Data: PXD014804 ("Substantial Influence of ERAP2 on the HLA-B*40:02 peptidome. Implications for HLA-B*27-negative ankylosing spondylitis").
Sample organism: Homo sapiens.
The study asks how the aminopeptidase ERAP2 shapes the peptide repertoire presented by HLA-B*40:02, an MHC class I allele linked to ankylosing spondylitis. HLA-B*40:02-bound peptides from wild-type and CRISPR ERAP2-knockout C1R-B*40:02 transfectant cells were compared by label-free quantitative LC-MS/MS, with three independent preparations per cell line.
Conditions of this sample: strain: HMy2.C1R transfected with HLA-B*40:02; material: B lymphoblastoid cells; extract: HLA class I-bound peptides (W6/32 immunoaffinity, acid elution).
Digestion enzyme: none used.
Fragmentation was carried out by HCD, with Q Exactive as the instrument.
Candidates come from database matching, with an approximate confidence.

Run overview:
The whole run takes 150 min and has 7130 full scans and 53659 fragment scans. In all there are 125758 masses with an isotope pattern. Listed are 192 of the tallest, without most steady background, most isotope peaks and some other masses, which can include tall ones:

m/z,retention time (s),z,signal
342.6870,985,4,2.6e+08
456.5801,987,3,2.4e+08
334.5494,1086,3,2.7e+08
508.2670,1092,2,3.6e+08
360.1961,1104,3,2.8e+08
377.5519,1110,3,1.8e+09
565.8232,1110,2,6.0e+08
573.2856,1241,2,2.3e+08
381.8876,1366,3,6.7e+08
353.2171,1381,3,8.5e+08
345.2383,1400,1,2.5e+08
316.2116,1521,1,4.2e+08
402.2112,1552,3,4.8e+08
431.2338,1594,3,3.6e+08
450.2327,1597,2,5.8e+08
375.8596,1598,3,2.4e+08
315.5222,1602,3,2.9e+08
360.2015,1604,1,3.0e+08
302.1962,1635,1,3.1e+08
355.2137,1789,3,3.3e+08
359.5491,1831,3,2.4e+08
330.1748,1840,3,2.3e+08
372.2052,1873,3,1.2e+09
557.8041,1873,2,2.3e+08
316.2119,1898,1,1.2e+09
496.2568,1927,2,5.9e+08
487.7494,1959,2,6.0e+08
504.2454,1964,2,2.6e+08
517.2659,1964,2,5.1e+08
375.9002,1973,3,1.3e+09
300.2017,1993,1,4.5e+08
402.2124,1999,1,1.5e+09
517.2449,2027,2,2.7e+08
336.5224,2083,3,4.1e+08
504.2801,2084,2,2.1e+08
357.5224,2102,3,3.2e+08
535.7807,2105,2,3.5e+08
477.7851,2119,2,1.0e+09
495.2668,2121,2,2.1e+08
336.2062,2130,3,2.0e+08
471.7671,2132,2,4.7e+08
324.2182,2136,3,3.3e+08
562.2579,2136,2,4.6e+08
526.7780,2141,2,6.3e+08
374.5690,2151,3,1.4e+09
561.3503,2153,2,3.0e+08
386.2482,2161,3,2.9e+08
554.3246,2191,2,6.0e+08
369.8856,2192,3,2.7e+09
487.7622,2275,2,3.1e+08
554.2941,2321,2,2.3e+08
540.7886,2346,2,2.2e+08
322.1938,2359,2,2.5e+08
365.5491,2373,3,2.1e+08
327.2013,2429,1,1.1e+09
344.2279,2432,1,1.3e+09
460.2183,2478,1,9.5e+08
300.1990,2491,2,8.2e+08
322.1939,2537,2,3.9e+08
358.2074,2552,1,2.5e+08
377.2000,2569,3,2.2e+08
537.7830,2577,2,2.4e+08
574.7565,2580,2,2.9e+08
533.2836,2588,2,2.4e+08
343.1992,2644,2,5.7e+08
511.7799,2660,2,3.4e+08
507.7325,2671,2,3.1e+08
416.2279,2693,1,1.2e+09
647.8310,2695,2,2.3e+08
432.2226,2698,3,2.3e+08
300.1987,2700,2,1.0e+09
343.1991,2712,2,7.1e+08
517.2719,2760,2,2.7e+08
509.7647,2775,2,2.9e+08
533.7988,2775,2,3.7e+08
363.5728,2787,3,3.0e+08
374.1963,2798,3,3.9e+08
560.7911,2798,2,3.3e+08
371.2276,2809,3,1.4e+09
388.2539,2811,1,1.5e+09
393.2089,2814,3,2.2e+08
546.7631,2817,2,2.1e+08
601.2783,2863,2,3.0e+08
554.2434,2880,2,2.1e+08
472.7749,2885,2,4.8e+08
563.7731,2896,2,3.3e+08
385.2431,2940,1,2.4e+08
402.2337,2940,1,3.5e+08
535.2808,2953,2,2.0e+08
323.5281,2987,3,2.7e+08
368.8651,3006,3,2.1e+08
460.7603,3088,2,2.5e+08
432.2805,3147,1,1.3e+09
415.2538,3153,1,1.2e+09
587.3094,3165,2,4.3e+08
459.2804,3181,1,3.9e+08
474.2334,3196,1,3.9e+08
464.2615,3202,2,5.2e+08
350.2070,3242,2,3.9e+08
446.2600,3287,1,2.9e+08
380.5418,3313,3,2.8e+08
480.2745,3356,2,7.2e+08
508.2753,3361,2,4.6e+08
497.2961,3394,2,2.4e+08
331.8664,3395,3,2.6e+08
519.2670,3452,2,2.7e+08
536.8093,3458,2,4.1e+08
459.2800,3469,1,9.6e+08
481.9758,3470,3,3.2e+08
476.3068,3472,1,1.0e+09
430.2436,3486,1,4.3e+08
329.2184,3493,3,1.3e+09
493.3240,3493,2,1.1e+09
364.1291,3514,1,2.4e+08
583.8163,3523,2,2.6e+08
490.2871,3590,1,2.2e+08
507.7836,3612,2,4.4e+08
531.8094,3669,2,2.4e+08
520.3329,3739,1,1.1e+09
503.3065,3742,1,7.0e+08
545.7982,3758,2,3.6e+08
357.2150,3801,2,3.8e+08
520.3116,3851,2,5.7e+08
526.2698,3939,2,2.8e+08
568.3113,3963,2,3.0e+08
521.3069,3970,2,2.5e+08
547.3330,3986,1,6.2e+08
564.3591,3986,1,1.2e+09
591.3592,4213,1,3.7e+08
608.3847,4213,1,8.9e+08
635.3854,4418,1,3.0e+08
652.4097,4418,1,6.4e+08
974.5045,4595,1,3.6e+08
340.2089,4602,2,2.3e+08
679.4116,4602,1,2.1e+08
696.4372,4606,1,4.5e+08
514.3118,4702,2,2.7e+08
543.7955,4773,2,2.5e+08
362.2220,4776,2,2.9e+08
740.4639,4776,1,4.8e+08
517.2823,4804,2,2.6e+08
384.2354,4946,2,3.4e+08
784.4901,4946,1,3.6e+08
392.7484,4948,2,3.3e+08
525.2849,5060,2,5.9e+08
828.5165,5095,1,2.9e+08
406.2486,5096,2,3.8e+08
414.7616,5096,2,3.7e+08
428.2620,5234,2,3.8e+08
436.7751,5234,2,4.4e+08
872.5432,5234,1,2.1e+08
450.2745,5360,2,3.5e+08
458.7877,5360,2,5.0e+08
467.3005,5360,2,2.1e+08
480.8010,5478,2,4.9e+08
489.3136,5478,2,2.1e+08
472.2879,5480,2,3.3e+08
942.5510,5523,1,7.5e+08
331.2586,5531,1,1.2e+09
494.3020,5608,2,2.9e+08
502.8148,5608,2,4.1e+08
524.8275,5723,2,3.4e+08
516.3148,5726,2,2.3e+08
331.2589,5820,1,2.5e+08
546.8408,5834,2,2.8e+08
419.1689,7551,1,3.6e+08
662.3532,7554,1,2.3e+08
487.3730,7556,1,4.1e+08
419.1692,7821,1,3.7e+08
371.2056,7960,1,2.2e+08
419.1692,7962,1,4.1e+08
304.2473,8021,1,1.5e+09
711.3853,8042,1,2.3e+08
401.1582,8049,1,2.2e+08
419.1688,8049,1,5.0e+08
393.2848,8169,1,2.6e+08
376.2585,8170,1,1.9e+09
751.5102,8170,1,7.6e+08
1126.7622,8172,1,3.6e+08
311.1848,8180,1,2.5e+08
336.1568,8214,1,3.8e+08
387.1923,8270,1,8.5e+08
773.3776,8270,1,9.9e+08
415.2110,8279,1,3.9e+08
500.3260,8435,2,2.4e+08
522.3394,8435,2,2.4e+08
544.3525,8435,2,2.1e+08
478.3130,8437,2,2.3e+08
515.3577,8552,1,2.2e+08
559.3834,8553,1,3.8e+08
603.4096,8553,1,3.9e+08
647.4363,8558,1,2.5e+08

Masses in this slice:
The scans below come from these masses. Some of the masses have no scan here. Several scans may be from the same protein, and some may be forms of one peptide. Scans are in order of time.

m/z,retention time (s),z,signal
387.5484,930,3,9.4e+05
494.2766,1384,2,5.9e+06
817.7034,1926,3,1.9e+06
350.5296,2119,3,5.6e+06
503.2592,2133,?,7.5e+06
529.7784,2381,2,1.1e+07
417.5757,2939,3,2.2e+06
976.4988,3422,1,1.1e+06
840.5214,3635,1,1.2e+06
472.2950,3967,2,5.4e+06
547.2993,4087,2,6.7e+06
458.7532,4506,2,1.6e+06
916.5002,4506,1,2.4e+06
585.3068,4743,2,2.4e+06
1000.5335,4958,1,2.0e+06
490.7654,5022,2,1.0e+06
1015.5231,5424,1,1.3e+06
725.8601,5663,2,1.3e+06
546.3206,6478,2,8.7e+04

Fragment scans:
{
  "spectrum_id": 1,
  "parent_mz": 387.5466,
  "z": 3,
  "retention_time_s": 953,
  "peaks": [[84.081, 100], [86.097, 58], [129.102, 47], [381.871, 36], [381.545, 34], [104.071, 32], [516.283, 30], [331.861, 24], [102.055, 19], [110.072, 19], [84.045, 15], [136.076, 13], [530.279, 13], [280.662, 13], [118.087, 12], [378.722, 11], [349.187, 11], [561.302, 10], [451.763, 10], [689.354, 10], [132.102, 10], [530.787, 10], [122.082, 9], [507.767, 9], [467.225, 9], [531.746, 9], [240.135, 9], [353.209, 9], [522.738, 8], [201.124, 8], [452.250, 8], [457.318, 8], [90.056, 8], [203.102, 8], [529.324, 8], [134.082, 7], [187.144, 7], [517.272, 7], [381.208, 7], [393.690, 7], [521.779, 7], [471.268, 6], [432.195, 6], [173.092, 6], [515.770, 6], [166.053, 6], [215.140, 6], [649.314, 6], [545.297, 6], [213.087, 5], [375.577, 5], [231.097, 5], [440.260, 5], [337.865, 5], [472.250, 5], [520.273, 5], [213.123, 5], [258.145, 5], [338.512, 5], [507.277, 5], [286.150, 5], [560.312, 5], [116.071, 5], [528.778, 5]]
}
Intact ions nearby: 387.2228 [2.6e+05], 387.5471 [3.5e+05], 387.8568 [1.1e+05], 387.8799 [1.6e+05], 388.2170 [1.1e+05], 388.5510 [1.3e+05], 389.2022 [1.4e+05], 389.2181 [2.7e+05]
Proposed peptide: KETLEGREKA
Assignment confidence: 99%
Fragment ions:
- immonium E-H2O, 84.045
- immonium K-NH3, 84.081
- immonium L/I, 86.097
- y1, 90.056
- immonium E, 102.055
- y2-NH3, 201.124
- b2-H2O, 240.135
- b2, 258.145
- y5(2+), 280.662
- precursor-H2O(3+), 381.545
- precursor-NH3(3+), 381.871
- y8(2+), 452.250
- internal GREK, 471.268
- b8(2+), 472.250
- y9-H2O(2+), 507.767
- y5, 560.312
- y6, 689.354

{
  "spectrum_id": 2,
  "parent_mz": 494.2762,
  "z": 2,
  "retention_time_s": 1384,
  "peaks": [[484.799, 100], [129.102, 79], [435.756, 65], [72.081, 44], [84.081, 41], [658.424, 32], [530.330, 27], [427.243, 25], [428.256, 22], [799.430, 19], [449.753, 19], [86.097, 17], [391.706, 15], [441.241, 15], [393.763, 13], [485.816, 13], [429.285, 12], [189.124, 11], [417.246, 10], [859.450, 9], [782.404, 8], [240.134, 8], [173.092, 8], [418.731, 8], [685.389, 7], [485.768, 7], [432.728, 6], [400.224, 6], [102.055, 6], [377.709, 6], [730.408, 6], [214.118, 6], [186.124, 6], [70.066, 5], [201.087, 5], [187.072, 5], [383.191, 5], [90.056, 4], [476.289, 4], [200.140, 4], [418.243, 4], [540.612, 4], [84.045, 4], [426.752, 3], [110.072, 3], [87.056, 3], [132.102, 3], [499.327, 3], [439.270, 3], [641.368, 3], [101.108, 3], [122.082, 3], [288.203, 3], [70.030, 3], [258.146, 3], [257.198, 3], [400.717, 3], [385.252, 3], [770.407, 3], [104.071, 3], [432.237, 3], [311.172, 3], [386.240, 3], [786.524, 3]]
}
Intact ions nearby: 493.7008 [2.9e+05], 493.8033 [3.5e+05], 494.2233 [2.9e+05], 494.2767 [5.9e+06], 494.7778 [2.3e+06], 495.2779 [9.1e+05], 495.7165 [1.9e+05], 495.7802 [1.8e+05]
Proposed peptide: KEKLGENVA
Assignment confidence: 99%
Fragment ions:
- immonium V, 72.081
- immonium E-H2O, 84.045
- immonium K-NH3, 84.081
- immonium L/I, 86.097
- immonium N, 87.056
- y1, 90.056
- a1, 101.108
- immonium E, 102.055
- y2, 189.124
- b2-H2O, 240.134
- b2, 258.146
- b3, 386.240
- b7-NH3(2+), 391.706
- b7(2+), 400.224
- b8-NH3(2+), 441.241
- b8(2+), 449.753
- precursor-NH3(2+), 485.768
- b4, 499.327
- b6, 685.389
- y7, 730.408
- b7-NH3, 782.404
- b7, 799.430
- y8, 859.450

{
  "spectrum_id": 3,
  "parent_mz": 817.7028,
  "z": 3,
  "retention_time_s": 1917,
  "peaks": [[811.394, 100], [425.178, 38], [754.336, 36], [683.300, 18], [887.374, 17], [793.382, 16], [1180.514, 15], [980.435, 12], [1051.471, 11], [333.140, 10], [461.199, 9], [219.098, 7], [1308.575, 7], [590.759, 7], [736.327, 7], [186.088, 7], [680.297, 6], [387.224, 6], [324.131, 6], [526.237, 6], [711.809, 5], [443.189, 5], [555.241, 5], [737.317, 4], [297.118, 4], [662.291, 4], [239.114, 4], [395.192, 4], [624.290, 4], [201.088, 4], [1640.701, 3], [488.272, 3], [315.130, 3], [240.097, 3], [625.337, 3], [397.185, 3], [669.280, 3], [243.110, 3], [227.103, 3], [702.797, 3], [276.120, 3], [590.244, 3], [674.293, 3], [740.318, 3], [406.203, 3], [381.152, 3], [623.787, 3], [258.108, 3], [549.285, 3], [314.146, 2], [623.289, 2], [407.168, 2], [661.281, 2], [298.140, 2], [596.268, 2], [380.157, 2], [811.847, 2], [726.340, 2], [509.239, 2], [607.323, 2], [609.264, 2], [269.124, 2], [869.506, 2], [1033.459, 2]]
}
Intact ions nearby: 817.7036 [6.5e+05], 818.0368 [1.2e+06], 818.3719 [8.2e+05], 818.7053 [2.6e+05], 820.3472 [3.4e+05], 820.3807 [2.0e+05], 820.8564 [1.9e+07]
Proposed peptide: none found

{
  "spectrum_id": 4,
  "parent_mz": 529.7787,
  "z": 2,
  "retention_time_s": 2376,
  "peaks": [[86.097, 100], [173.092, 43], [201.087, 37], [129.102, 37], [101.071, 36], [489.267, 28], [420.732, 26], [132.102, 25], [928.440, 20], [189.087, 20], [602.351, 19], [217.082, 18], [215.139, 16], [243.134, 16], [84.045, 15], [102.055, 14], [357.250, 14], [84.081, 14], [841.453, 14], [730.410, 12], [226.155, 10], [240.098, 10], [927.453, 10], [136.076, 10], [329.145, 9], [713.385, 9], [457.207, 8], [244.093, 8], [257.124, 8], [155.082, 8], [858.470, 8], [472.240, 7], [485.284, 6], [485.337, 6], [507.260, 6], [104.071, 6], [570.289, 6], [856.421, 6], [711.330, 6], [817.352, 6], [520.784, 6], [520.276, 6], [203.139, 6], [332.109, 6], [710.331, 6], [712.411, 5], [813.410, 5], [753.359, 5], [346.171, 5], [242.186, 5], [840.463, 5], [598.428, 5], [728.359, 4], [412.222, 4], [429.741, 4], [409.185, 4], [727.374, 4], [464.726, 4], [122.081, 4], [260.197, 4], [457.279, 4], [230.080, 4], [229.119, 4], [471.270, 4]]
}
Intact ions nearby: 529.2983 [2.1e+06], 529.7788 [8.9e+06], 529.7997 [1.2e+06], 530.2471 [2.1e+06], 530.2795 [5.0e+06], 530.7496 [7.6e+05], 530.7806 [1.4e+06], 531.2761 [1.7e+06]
Proposed peptide: AEQQIKDNL
Assignment confidence: 99%
Fragment ions:
- immonium E-H2O, 84.045
- immonium K-NH3, 84.081
- immonium L/I, 86.097
- immonium Q, 101.071
- immonium E, 102.055
- y1, 132.102
- a2, 173.092
- b2, 201.087
- y2-NH3, 229.119
- internal IK, 242.186
- internal QQ, 257.124
- b3, 329.145
- y7-H2O(2+), 420.732
- y7(2+), 429.741
- b4, 457.207
- y4-NH3, 472.240
- y4, 489.267
- b5, 570.289
- y5, 602.351
- y6-NH3, 713.385
- y6, 730.410
- b7, 813.410
- y7-H2O, 840.463
- y7, 858.470
- b8, 927.453

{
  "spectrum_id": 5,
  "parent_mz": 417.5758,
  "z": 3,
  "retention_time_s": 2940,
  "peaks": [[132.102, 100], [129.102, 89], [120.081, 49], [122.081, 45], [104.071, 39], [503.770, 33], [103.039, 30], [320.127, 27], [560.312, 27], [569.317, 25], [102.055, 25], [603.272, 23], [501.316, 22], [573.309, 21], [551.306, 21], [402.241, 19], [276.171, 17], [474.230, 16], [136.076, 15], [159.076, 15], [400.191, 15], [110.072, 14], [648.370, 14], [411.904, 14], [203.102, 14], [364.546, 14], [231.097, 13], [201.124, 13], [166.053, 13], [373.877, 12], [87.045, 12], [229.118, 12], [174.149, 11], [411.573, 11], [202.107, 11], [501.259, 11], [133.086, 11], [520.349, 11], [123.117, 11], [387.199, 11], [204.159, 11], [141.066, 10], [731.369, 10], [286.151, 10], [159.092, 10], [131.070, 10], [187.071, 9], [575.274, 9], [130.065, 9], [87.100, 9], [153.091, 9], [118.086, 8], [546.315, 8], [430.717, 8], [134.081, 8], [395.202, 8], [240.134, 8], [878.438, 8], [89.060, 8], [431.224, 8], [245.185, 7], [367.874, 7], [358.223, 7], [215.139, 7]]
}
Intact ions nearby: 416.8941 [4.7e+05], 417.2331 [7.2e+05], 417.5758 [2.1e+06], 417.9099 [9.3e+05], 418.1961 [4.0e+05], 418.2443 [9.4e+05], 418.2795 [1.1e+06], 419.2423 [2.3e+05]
Proposed peptide: RETSEKFKLL
Assignment confidence: 99%
Fragment ions:
- immonium E, 102.055
- immonium F, 120.081
- y1, 132.102
- y2, 245.185
- b2, 286.151
- b3, 387.199
- precursor-H2O(3+), 411.573
- precursor-NH3(3+), 411.904
- b7-H2O(2+), 430.717
- b4, 474.230
- b8(2+), 503.770
- y4, 520.349
- b9-H2O(2+), 551.306
- b9(2+), 560.312
- b5, 603.272
- b6, 731.369
- b7, 878.438

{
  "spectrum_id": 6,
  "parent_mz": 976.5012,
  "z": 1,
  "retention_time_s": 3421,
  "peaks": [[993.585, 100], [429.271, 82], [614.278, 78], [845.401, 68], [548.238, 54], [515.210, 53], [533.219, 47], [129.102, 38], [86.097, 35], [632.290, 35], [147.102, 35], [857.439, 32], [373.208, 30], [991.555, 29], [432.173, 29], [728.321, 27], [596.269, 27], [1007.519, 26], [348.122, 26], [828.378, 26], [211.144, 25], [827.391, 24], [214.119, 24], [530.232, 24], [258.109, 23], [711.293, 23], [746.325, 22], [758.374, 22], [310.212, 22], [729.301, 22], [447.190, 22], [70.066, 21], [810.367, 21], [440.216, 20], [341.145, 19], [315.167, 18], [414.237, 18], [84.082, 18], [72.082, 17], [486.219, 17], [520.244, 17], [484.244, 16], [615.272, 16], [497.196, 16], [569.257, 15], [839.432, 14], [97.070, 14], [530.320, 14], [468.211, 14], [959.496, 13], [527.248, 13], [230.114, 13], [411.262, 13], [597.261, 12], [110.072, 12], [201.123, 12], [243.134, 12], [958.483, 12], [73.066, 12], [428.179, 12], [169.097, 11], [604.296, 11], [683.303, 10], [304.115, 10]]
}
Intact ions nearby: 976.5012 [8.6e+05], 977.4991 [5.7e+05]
Proposed peptide: AEM(ox)VTPLVT
Assignment confidence: 98%
Fragment ions:
- immonium P, 70.066
- immonium V, 72.082
- immonium L/I, 86.097
- y2-H2O, 201.123
- internal PLV, 310.212
- b3, 348.122
- y4-H2O, 411.262
- y4, 429.271
- b4, 447.190
- a5, 520.244
- b5-H2O, 530.232
- y5, 530.320
- b5, 548.238
- b7, 758.374
- b8-H2O, 839.432
- b8, 857.439
- precursor-H2O, 958.483
Looks chimeric with: SSEQTVNVL/1 at m/z 976.49, with b3 304.115, b4 432.173, b5 533.219, b6 632.290, b8 845.401

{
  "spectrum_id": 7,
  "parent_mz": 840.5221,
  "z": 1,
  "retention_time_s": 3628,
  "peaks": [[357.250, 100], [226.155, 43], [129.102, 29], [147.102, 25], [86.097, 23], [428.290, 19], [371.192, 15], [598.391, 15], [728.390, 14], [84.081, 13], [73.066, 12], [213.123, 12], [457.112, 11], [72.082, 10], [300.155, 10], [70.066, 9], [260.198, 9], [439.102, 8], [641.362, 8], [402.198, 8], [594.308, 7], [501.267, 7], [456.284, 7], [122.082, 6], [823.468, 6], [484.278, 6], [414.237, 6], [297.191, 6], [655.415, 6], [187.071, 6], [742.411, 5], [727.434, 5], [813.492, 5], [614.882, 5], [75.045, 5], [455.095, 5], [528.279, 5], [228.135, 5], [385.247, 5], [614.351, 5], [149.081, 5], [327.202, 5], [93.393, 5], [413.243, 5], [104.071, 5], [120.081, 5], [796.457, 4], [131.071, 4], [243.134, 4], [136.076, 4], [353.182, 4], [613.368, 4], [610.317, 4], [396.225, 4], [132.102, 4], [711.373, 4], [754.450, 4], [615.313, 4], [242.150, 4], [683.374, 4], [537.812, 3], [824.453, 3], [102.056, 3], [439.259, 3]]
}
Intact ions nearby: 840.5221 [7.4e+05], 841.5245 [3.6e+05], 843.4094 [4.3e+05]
Proposed peptide: IEGLAPKL
Assignment confidence: 99%
Fragment ions:
- immonium P, 70.066
- immonium K-NH3, 84.081
- immonium L/I, 86.097
- immonium E, 102.056
- y1, 132.102
- internal GLA, 242.150
- b2, 243.134
- y2, 260.198
- internal APK, 297.191
- b3, 300.155
- y3, 357.250
- internal EGLA, 371.192
- a4, 385.247
- b4, 413.243
- y4, 428.290
- a5, 456.284
- b5, 484.278
- y6, 598.391
- y7, 727.434

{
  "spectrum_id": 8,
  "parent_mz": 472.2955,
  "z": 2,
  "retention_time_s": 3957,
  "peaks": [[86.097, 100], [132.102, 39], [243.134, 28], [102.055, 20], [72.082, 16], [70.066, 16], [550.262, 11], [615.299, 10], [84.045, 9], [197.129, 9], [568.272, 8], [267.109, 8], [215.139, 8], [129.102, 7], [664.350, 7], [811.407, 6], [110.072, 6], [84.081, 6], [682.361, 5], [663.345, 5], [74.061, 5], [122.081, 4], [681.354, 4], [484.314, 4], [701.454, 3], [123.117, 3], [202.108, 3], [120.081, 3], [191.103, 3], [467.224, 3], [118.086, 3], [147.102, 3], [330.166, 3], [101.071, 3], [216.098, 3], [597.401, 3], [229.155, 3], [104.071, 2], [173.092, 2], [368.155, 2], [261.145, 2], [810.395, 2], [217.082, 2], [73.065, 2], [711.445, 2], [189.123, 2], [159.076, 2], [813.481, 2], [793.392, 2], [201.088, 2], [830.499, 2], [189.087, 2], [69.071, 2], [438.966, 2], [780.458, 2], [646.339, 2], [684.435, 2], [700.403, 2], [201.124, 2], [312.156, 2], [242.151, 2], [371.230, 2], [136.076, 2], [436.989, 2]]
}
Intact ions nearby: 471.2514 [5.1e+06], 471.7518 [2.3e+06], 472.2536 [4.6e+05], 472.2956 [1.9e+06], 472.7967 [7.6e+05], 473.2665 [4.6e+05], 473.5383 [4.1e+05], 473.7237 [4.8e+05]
Proposed peptide: LEKLISQI
Assignment confidence: 90%
Alternatives: LEKIISQL (5%)
Leucine and isoleucine cannot be told apart here.
Fragment ions, taking the likeliest candidate:
- immonium E-H2O, 84.045
- immonium K-NH3, 84.081
- immonium L/I, 86.097
- immonium Q, 101.071
- immonium E, 102.055
- y1, 132.102
- internal IS, 201.124
- a2, 215.139
- internal SQ, 216.098
- y2-H2O, 242.151
- b2, 243.134
- y3-NH3, 330.166
- b3, 371.230
- b4, 484.314
- b5, 597.401
- b6, 684.435
- y6, 701.454
- y7-NH3, 813.481
- y7, 830.499

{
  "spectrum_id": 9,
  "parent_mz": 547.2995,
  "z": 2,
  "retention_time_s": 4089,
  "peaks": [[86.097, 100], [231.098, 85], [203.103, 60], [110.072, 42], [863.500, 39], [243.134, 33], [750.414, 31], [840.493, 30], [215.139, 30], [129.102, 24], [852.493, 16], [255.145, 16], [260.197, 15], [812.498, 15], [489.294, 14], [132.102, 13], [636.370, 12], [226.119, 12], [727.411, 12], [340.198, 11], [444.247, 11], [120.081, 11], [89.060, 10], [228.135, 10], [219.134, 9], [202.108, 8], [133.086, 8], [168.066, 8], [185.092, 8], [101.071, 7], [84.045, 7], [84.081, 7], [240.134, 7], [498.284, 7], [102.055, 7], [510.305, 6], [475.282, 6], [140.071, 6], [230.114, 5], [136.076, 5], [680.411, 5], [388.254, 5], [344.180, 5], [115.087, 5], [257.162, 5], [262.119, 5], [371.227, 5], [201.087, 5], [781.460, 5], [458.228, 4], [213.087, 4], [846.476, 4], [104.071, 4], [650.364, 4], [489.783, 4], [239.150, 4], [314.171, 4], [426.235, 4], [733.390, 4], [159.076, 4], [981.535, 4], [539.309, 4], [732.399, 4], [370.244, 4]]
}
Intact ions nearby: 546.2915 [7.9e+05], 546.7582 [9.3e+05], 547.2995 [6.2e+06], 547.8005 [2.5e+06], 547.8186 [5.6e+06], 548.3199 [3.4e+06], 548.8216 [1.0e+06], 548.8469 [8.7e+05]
Proposed peptide: TEINFTQKL
Assignment confidence: 99%
Fragment ions:
- immonium E-H2O, 84.045
- immonium K-NH3, 84.081
- immonium L/I, 86.097
- immonium Q, 101.071
- immonium E, 102.055
- immonium F, 120.081
- y1, 132.102
- a2, 203.103
- b2-H2O, 213.087
- internal EI-CO, 215.139
- internal IN, 228.135
- internal TQ, 230.114
- b2, 231.098
- internal EI, 243.134
- internal QK, 257.162
- y2, 260.197
- internal NF, 262.119
- b3, 344.180
- y3-H2O, 370.244
- y3-NH3, 371.227
- y3, 388.254
- b4, 458.228
- y5, 636.370
- y6-H2O, 732.399
- y6-NH3, 733.390
- y6, 750.414
- y7-NH3, 846.476
- y7, 863.500

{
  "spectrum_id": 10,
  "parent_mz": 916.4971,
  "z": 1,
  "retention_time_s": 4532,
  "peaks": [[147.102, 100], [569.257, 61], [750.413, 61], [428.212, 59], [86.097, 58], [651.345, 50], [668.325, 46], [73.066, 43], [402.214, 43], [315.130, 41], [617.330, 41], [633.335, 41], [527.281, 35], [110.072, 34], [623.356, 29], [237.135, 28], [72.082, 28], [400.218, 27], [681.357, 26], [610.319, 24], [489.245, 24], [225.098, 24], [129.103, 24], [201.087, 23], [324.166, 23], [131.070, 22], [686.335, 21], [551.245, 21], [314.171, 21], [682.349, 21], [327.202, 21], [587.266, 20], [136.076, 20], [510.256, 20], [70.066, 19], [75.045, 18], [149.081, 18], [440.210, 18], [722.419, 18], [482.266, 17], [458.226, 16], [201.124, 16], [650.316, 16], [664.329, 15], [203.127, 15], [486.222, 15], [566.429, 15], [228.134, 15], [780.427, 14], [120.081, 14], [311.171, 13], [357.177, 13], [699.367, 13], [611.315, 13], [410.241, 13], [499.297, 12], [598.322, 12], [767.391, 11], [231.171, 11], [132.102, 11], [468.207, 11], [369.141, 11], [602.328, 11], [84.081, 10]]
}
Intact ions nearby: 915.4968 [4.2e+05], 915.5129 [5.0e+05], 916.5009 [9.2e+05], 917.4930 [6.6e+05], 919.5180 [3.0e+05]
Proposed peptide: EEAGVTVVL
Assignment confidence: 95%
Fragment ions:
- immonium V, 72.082
- immonium L/I, 86.097
- y1, 132.102
- y2, 231.171
- b4-H2O, 369.141
- a5, 458.226
- b5-H2O, 468.207
- b5, 486.222
- b6-H2O, 569.257
- b6, 587.266
- b7-H2O, 668.325
- b7, 686.335
- b8-H2O, 767.391

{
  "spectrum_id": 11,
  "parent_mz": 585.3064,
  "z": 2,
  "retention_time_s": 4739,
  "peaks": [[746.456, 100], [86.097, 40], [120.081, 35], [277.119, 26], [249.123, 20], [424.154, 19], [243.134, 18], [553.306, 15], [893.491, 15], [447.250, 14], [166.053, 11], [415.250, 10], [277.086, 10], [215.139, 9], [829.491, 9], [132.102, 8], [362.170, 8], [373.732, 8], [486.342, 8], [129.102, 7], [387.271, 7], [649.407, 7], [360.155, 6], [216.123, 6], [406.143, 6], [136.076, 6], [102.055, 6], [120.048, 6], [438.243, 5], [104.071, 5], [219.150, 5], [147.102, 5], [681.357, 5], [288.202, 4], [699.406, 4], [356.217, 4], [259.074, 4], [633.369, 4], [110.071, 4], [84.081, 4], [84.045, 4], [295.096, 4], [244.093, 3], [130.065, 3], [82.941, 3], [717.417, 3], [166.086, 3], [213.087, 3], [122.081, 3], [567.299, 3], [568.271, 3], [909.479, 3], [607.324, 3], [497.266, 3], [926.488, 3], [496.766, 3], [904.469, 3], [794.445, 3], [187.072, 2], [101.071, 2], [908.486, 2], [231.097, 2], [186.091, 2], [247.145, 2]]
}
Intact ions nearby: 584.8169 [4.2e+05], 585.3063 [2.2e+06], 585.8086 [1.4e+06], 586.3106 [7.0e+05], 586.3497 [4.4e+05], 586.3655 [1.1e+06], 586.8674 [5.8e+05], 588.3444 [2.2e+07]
Proposed peptide: FEM(ox)PYVVRL
Assignment confidence: 99%
Fragment ions:
- immonium E-H2O, 84.045
- immonium L/I, 86.097
- immonium E, 102.055
- immonium F, 120.081
- y1, 132.102
- immonium Y, 136.076
- a2, 249.123
- internal EM(ox)-H2O, 259.074
- internal EM(ox), 277.086
- b2, 277.119
- y2, 288.202
- b3-CH4SO, 360.155
- y6(2+), 373.732
- y3, 387.271
- b3-H2O, 406.143
- y7-CH4SO(2+), 415.250
- b3, 424.154
- y7(2+), 447.250
- y4, 486.342
- precursor-CH4SO(2+), 553.306
- y5, 649.407
- y6, 746.456
- y7-CH4SO, 829.491
- y7, 893.491

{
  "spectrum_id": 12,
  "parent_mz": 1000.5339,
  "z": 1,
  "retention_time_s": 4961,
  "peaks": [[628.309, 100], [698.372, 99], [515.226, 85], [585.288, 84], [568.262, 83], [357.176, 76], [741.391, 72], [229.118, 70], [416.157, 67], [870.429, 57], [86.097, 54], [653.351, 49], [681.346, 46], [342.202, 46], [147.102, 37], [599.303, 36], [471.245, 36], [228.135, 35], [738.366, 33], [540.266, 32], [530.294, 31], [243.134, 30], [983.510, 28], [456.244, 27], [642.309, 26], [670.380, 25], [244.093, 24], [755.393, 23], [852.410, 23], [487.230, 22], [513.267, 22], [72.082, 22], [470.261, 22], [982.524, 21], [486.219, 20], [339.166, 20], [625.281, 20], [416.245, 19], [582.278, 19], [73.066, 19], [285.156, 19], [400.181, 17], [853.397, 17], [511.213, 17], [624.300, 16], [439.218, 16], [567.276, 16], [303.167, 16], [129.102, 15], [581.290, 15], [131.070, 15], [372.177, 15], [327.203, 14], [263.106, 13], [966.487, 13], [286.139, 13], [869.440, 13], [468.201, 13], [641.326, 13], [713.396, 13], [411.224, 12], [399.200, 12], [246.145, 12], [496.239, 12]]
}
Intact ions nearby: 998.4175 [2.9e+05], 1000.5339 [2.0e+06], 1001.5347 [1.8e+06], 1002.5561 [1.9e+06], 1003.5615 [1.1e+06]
Proposed peptide: VEIENLGNL
Assignment confidence: 99%
Fragment ions:
- immonium V, 72.082
- immonium L/I, 86.097
- y2-H2O, 228.135
- b2, 229.118
- internal EI, 243.134
- internal EN, 244.093
- y2, 246.145
- y3-H2O, 285.156
- y3, 303.167
- internal IEN-H2O, 339.166
- b3, 342.202
- internal IEN, 357.176
- internal EIE, 372.177
- internal NLGN, 399.200
- internal IENL, 470.261
- b4, 471.245
- internal EIEN, 486.219
- y5-NH3, 513.267
- y5, 530.294
- b5-H2O, 567.276
- b5-NH3, 568.262
- b5, 585.288
- y6-H2O, 641.326
- y6-NH3, 642.309
- a6, 670.380
- b6-NH3, 681.346
- b6, 698.372
- b7-NH3, 738.366
- b7, 755.393
- b8-NH3, 852.410
- b8, 869.440
- precursor-H2O, 982.524
- precursor-NH3, 983.510

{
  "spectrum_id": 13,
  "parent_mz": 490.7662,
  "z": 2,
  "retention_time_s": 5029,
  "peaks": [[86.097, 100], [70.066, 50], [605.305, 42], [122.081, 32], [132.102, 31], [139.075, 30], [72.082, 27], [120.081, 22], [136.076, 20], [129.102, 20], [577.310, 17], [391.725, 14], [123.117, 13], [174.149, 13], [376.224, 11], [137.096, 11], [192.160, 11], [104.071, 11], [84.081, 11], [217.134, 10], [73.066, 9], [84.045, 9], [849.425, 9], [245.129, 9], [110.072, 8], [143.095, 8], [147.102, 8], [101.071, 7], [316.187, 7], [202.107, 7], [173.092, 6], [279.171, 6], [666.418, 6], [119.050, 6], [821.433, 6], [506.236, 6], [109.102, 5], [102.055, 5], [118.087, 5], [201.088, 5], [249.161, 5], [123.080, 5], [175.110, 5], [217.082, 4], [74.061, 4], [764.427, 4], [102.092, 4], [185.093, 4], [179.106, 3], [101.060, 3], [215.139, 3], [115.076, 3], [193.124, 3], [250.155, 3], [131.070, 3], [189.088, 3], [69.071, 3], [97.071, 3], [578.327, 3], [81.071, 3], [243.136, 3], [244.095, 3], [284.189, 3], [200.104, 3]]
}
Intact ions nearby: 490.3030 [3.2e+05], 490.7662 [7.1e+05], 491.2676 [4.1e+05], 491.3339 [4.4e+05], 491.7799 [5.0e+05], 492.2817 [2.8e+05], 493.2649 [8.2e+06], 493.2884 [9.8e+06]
Proposed peptide: no reliable match

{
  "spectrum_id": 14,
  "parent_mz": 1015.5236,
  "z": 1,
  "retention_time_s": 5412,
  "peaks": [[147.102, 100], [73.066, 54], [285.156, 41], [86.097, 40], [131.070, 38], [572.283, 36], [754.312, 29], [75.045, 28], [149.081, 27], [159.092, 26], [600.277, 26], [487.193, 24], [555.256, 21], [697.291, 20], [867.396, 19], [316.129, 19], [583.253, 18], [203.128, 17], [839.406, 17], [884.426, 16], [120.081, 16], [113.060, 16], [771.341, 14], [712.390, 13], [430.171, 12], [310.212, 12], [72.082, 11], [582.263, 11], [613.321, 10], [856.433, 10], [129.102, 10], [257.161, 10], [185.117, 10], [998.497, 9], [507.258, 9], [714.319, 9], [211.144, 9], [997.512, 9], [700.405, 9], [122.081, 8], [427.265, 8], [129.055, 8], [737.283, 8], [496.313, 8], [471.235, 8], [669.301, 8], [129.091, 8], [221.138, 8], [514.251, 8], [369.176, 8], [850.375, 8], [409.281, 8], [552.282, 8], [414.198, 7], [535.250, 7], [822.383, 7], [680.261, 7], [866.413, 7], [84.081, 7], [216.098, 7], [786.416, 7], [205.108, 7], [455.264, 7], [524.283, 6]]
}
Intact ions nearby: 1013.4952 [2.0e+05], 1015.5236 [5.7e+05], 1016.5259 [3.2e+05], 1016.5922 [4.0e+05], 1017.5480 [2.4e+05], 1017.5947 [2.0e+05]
Proposed peptide: WENGINGIL
Assignment confidence: 99%
Fragment ions:
- immonium L/I, 86.097
- immonium W, 159.092
- internal NGI, 285.156
- b2, 316.129
- internal ENGI, 414.198
- b3, 430.171
- b4, 487.193
- a5, 572.283
- b5-H2O, 582.263
- b5-NH3, 583.253
- b5, 600.277
- b6-NH3, 697.291
- y7, 700.405
- b6, 714.319
- b7-NH3, 754.312
- b7, 771.341
- a8, 856.433
- b8-H2O, 866.413
- b8-NH3, 867.396
- b8, 884.426
- precursor-H2O, 997.512
- precursor-NH3, 998.497

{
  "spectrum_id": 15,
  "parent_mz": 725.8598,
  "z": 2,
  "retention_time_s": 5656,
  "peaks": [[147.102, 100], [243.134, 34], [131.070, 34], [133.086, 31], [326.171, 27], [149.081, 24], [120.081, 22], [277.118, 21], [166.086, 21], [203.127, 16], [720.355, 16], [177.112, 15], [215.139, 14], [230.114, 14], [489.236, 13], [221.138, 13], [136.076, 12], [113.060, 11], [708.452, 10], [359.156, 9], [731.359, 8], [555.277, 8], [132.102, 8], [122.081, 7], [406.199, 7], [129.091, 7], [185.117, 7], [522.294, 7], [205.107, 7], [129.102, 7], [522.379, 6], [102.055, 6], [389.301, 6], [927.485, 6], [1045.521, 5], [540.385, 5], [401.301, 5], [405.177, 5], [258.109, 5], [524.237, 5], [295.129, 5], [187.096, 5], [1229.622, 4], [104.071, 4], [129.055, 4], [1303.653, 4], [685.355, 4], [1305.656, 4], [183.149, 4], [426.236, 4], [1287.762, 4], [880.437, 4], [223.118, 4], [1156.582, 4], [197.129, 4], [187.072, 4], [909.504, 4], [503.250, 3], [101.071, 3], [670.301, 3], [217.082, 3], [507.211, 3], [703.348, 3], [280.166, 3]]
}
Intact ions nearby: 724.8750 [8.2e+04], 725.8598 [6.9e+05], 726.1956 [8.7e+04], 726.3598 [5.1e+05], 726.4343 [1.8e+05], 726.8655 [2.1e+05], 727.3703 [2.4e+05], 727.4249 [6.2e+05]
Proposed peptide: IEYPIDPVTQEF
Assignment confidence: 99%
Fragment ions:
- immonium Q, 101.071
- immonium E, 102.055
- immonium F, 120.081
- immonium Y, 136.076
- y1, 166.086
- a2, 215.139
- b2, 243.134
- y2-H2O, 277.118
- y2, 295.129
- internal PID, 326.171
- internal TQE, 359.156
- y3-H2O, 405.177
- b3, 406.199
- internal PVTQ, 426.236
- internal YPID, 489.236
- b4, 503.250
- y4-NH3, 507.211
- internal PIDPV, 522.294
- y4, 524.237
- internal PVTQE, 555.277
- y6, 720.355
- b6, 731.359
- b8, 927.485
- y9, 1045.521
- b10, 1156.582

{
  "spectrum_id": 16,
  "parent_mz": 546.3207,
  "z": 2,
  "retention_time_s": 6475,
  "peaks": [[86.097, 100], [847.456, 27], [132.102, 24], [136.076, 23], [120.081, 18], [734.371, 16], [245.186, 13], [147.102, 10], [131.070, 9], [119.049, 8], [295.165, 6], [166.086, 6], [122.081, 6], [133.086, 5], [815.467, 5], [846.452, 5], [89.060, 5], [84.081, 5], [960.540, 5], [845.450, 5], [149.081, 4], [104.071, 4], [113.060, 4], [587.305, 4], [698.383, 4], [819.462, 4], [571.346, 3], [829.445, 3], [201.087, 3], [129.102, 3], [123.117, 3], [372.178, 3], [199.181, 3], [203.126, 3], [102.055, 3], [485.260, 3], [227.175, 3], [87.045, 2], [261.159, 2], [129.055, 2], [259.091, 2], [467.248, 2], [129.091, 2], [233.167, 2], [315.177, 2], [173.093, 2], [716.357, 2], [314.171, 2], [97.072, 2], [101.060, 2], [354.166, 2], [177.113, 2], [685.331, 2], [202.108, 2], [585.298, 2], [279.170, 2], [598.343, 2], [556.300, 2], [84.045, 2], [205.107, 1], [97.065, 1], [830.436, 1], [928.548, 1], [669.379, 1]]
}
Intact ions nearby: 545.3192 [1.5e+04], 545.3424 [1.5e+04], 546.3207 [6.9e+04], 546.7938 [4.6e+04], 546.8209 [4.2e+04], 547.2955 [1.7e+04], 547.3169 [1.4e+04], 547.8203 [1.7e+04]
Proposed peptide: KEESLFLLL
Assignment confidence: 90%
Fragment ions:
- immonium E-H2O, 84.045
- immonium K-NH3, 84.081
- immonium L/I, 86.097
- immonium E, 102.055
- immonium F, 120.081
- y1, 132.102
- y2-H2O, 227.175
- internal LF-CO, 233.167
- y2, 245.186
- internal EE, 259.091
- internal LF, 261.159
- b5, 587.305
- b6-H2O, 716.357
- b6, 734.371
- a7, 819.462
- b7-H2O, 829.445
- b7-NH3, 830.436
- b7, 847.456
- b8, 960.540

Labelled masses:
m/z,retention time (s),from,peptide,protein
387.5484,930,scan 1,KETLEGREKA,MED27
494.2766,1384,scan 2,KEKLGENVA,FBXO7
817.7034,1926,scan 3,not assigned,-
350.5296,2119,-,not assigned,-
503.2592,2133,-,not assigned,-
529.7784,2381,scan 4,AEQQIKDNL,NCOA4
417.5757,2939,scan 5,RETSEKFKLL,NCOA4
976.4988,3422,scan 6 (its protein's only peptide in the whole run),AEM(ox)VTPLVT,NSMAF (rests on one peptide)
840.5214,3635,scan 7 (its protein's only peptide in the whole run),IEGLAPKL,TOMM5 (rests on one peptide)
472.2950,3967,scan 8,LEKLISQI,HELLS (or a close relative)
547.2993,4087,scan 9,TEINFTQKL,RNF168
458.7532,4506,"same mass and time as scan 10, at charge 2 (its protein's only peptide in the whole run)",EEAGVTVVL,TTF1 (rests on one peptide)
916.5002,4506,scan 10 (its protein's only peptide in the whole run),EEAGVTVVL,TTF1 (rests on one peptide)
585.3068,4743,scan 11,FEM(ox)PYVVRL,PRMT5
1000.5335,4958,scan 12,VEIENLGNL,NCOA4
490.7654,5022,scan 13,not assigned,-
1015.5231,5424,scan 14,WENGINGIL,HELLS
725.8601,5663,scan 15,IEYPIDPVTQEF,HELLS
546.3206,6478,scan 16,KEESLFLLL,TMC8

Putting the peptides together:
- Scans 4, 5 and 12: 3 peptides of Nuclear receptor coactivator 4 (NCOA4, Q13772). These scans cover residues 37-45, 322-331 and 358-366 of its 614 residues.
- Scans 8, 14 and 15: 3 peptides of Lymphoid-specific helicase (HELLS, Q9NRZ9). These scans cover residues 238-246, 528-535 and 577-588 of its 838 residues. 1 of the peptides could also come from a close relative.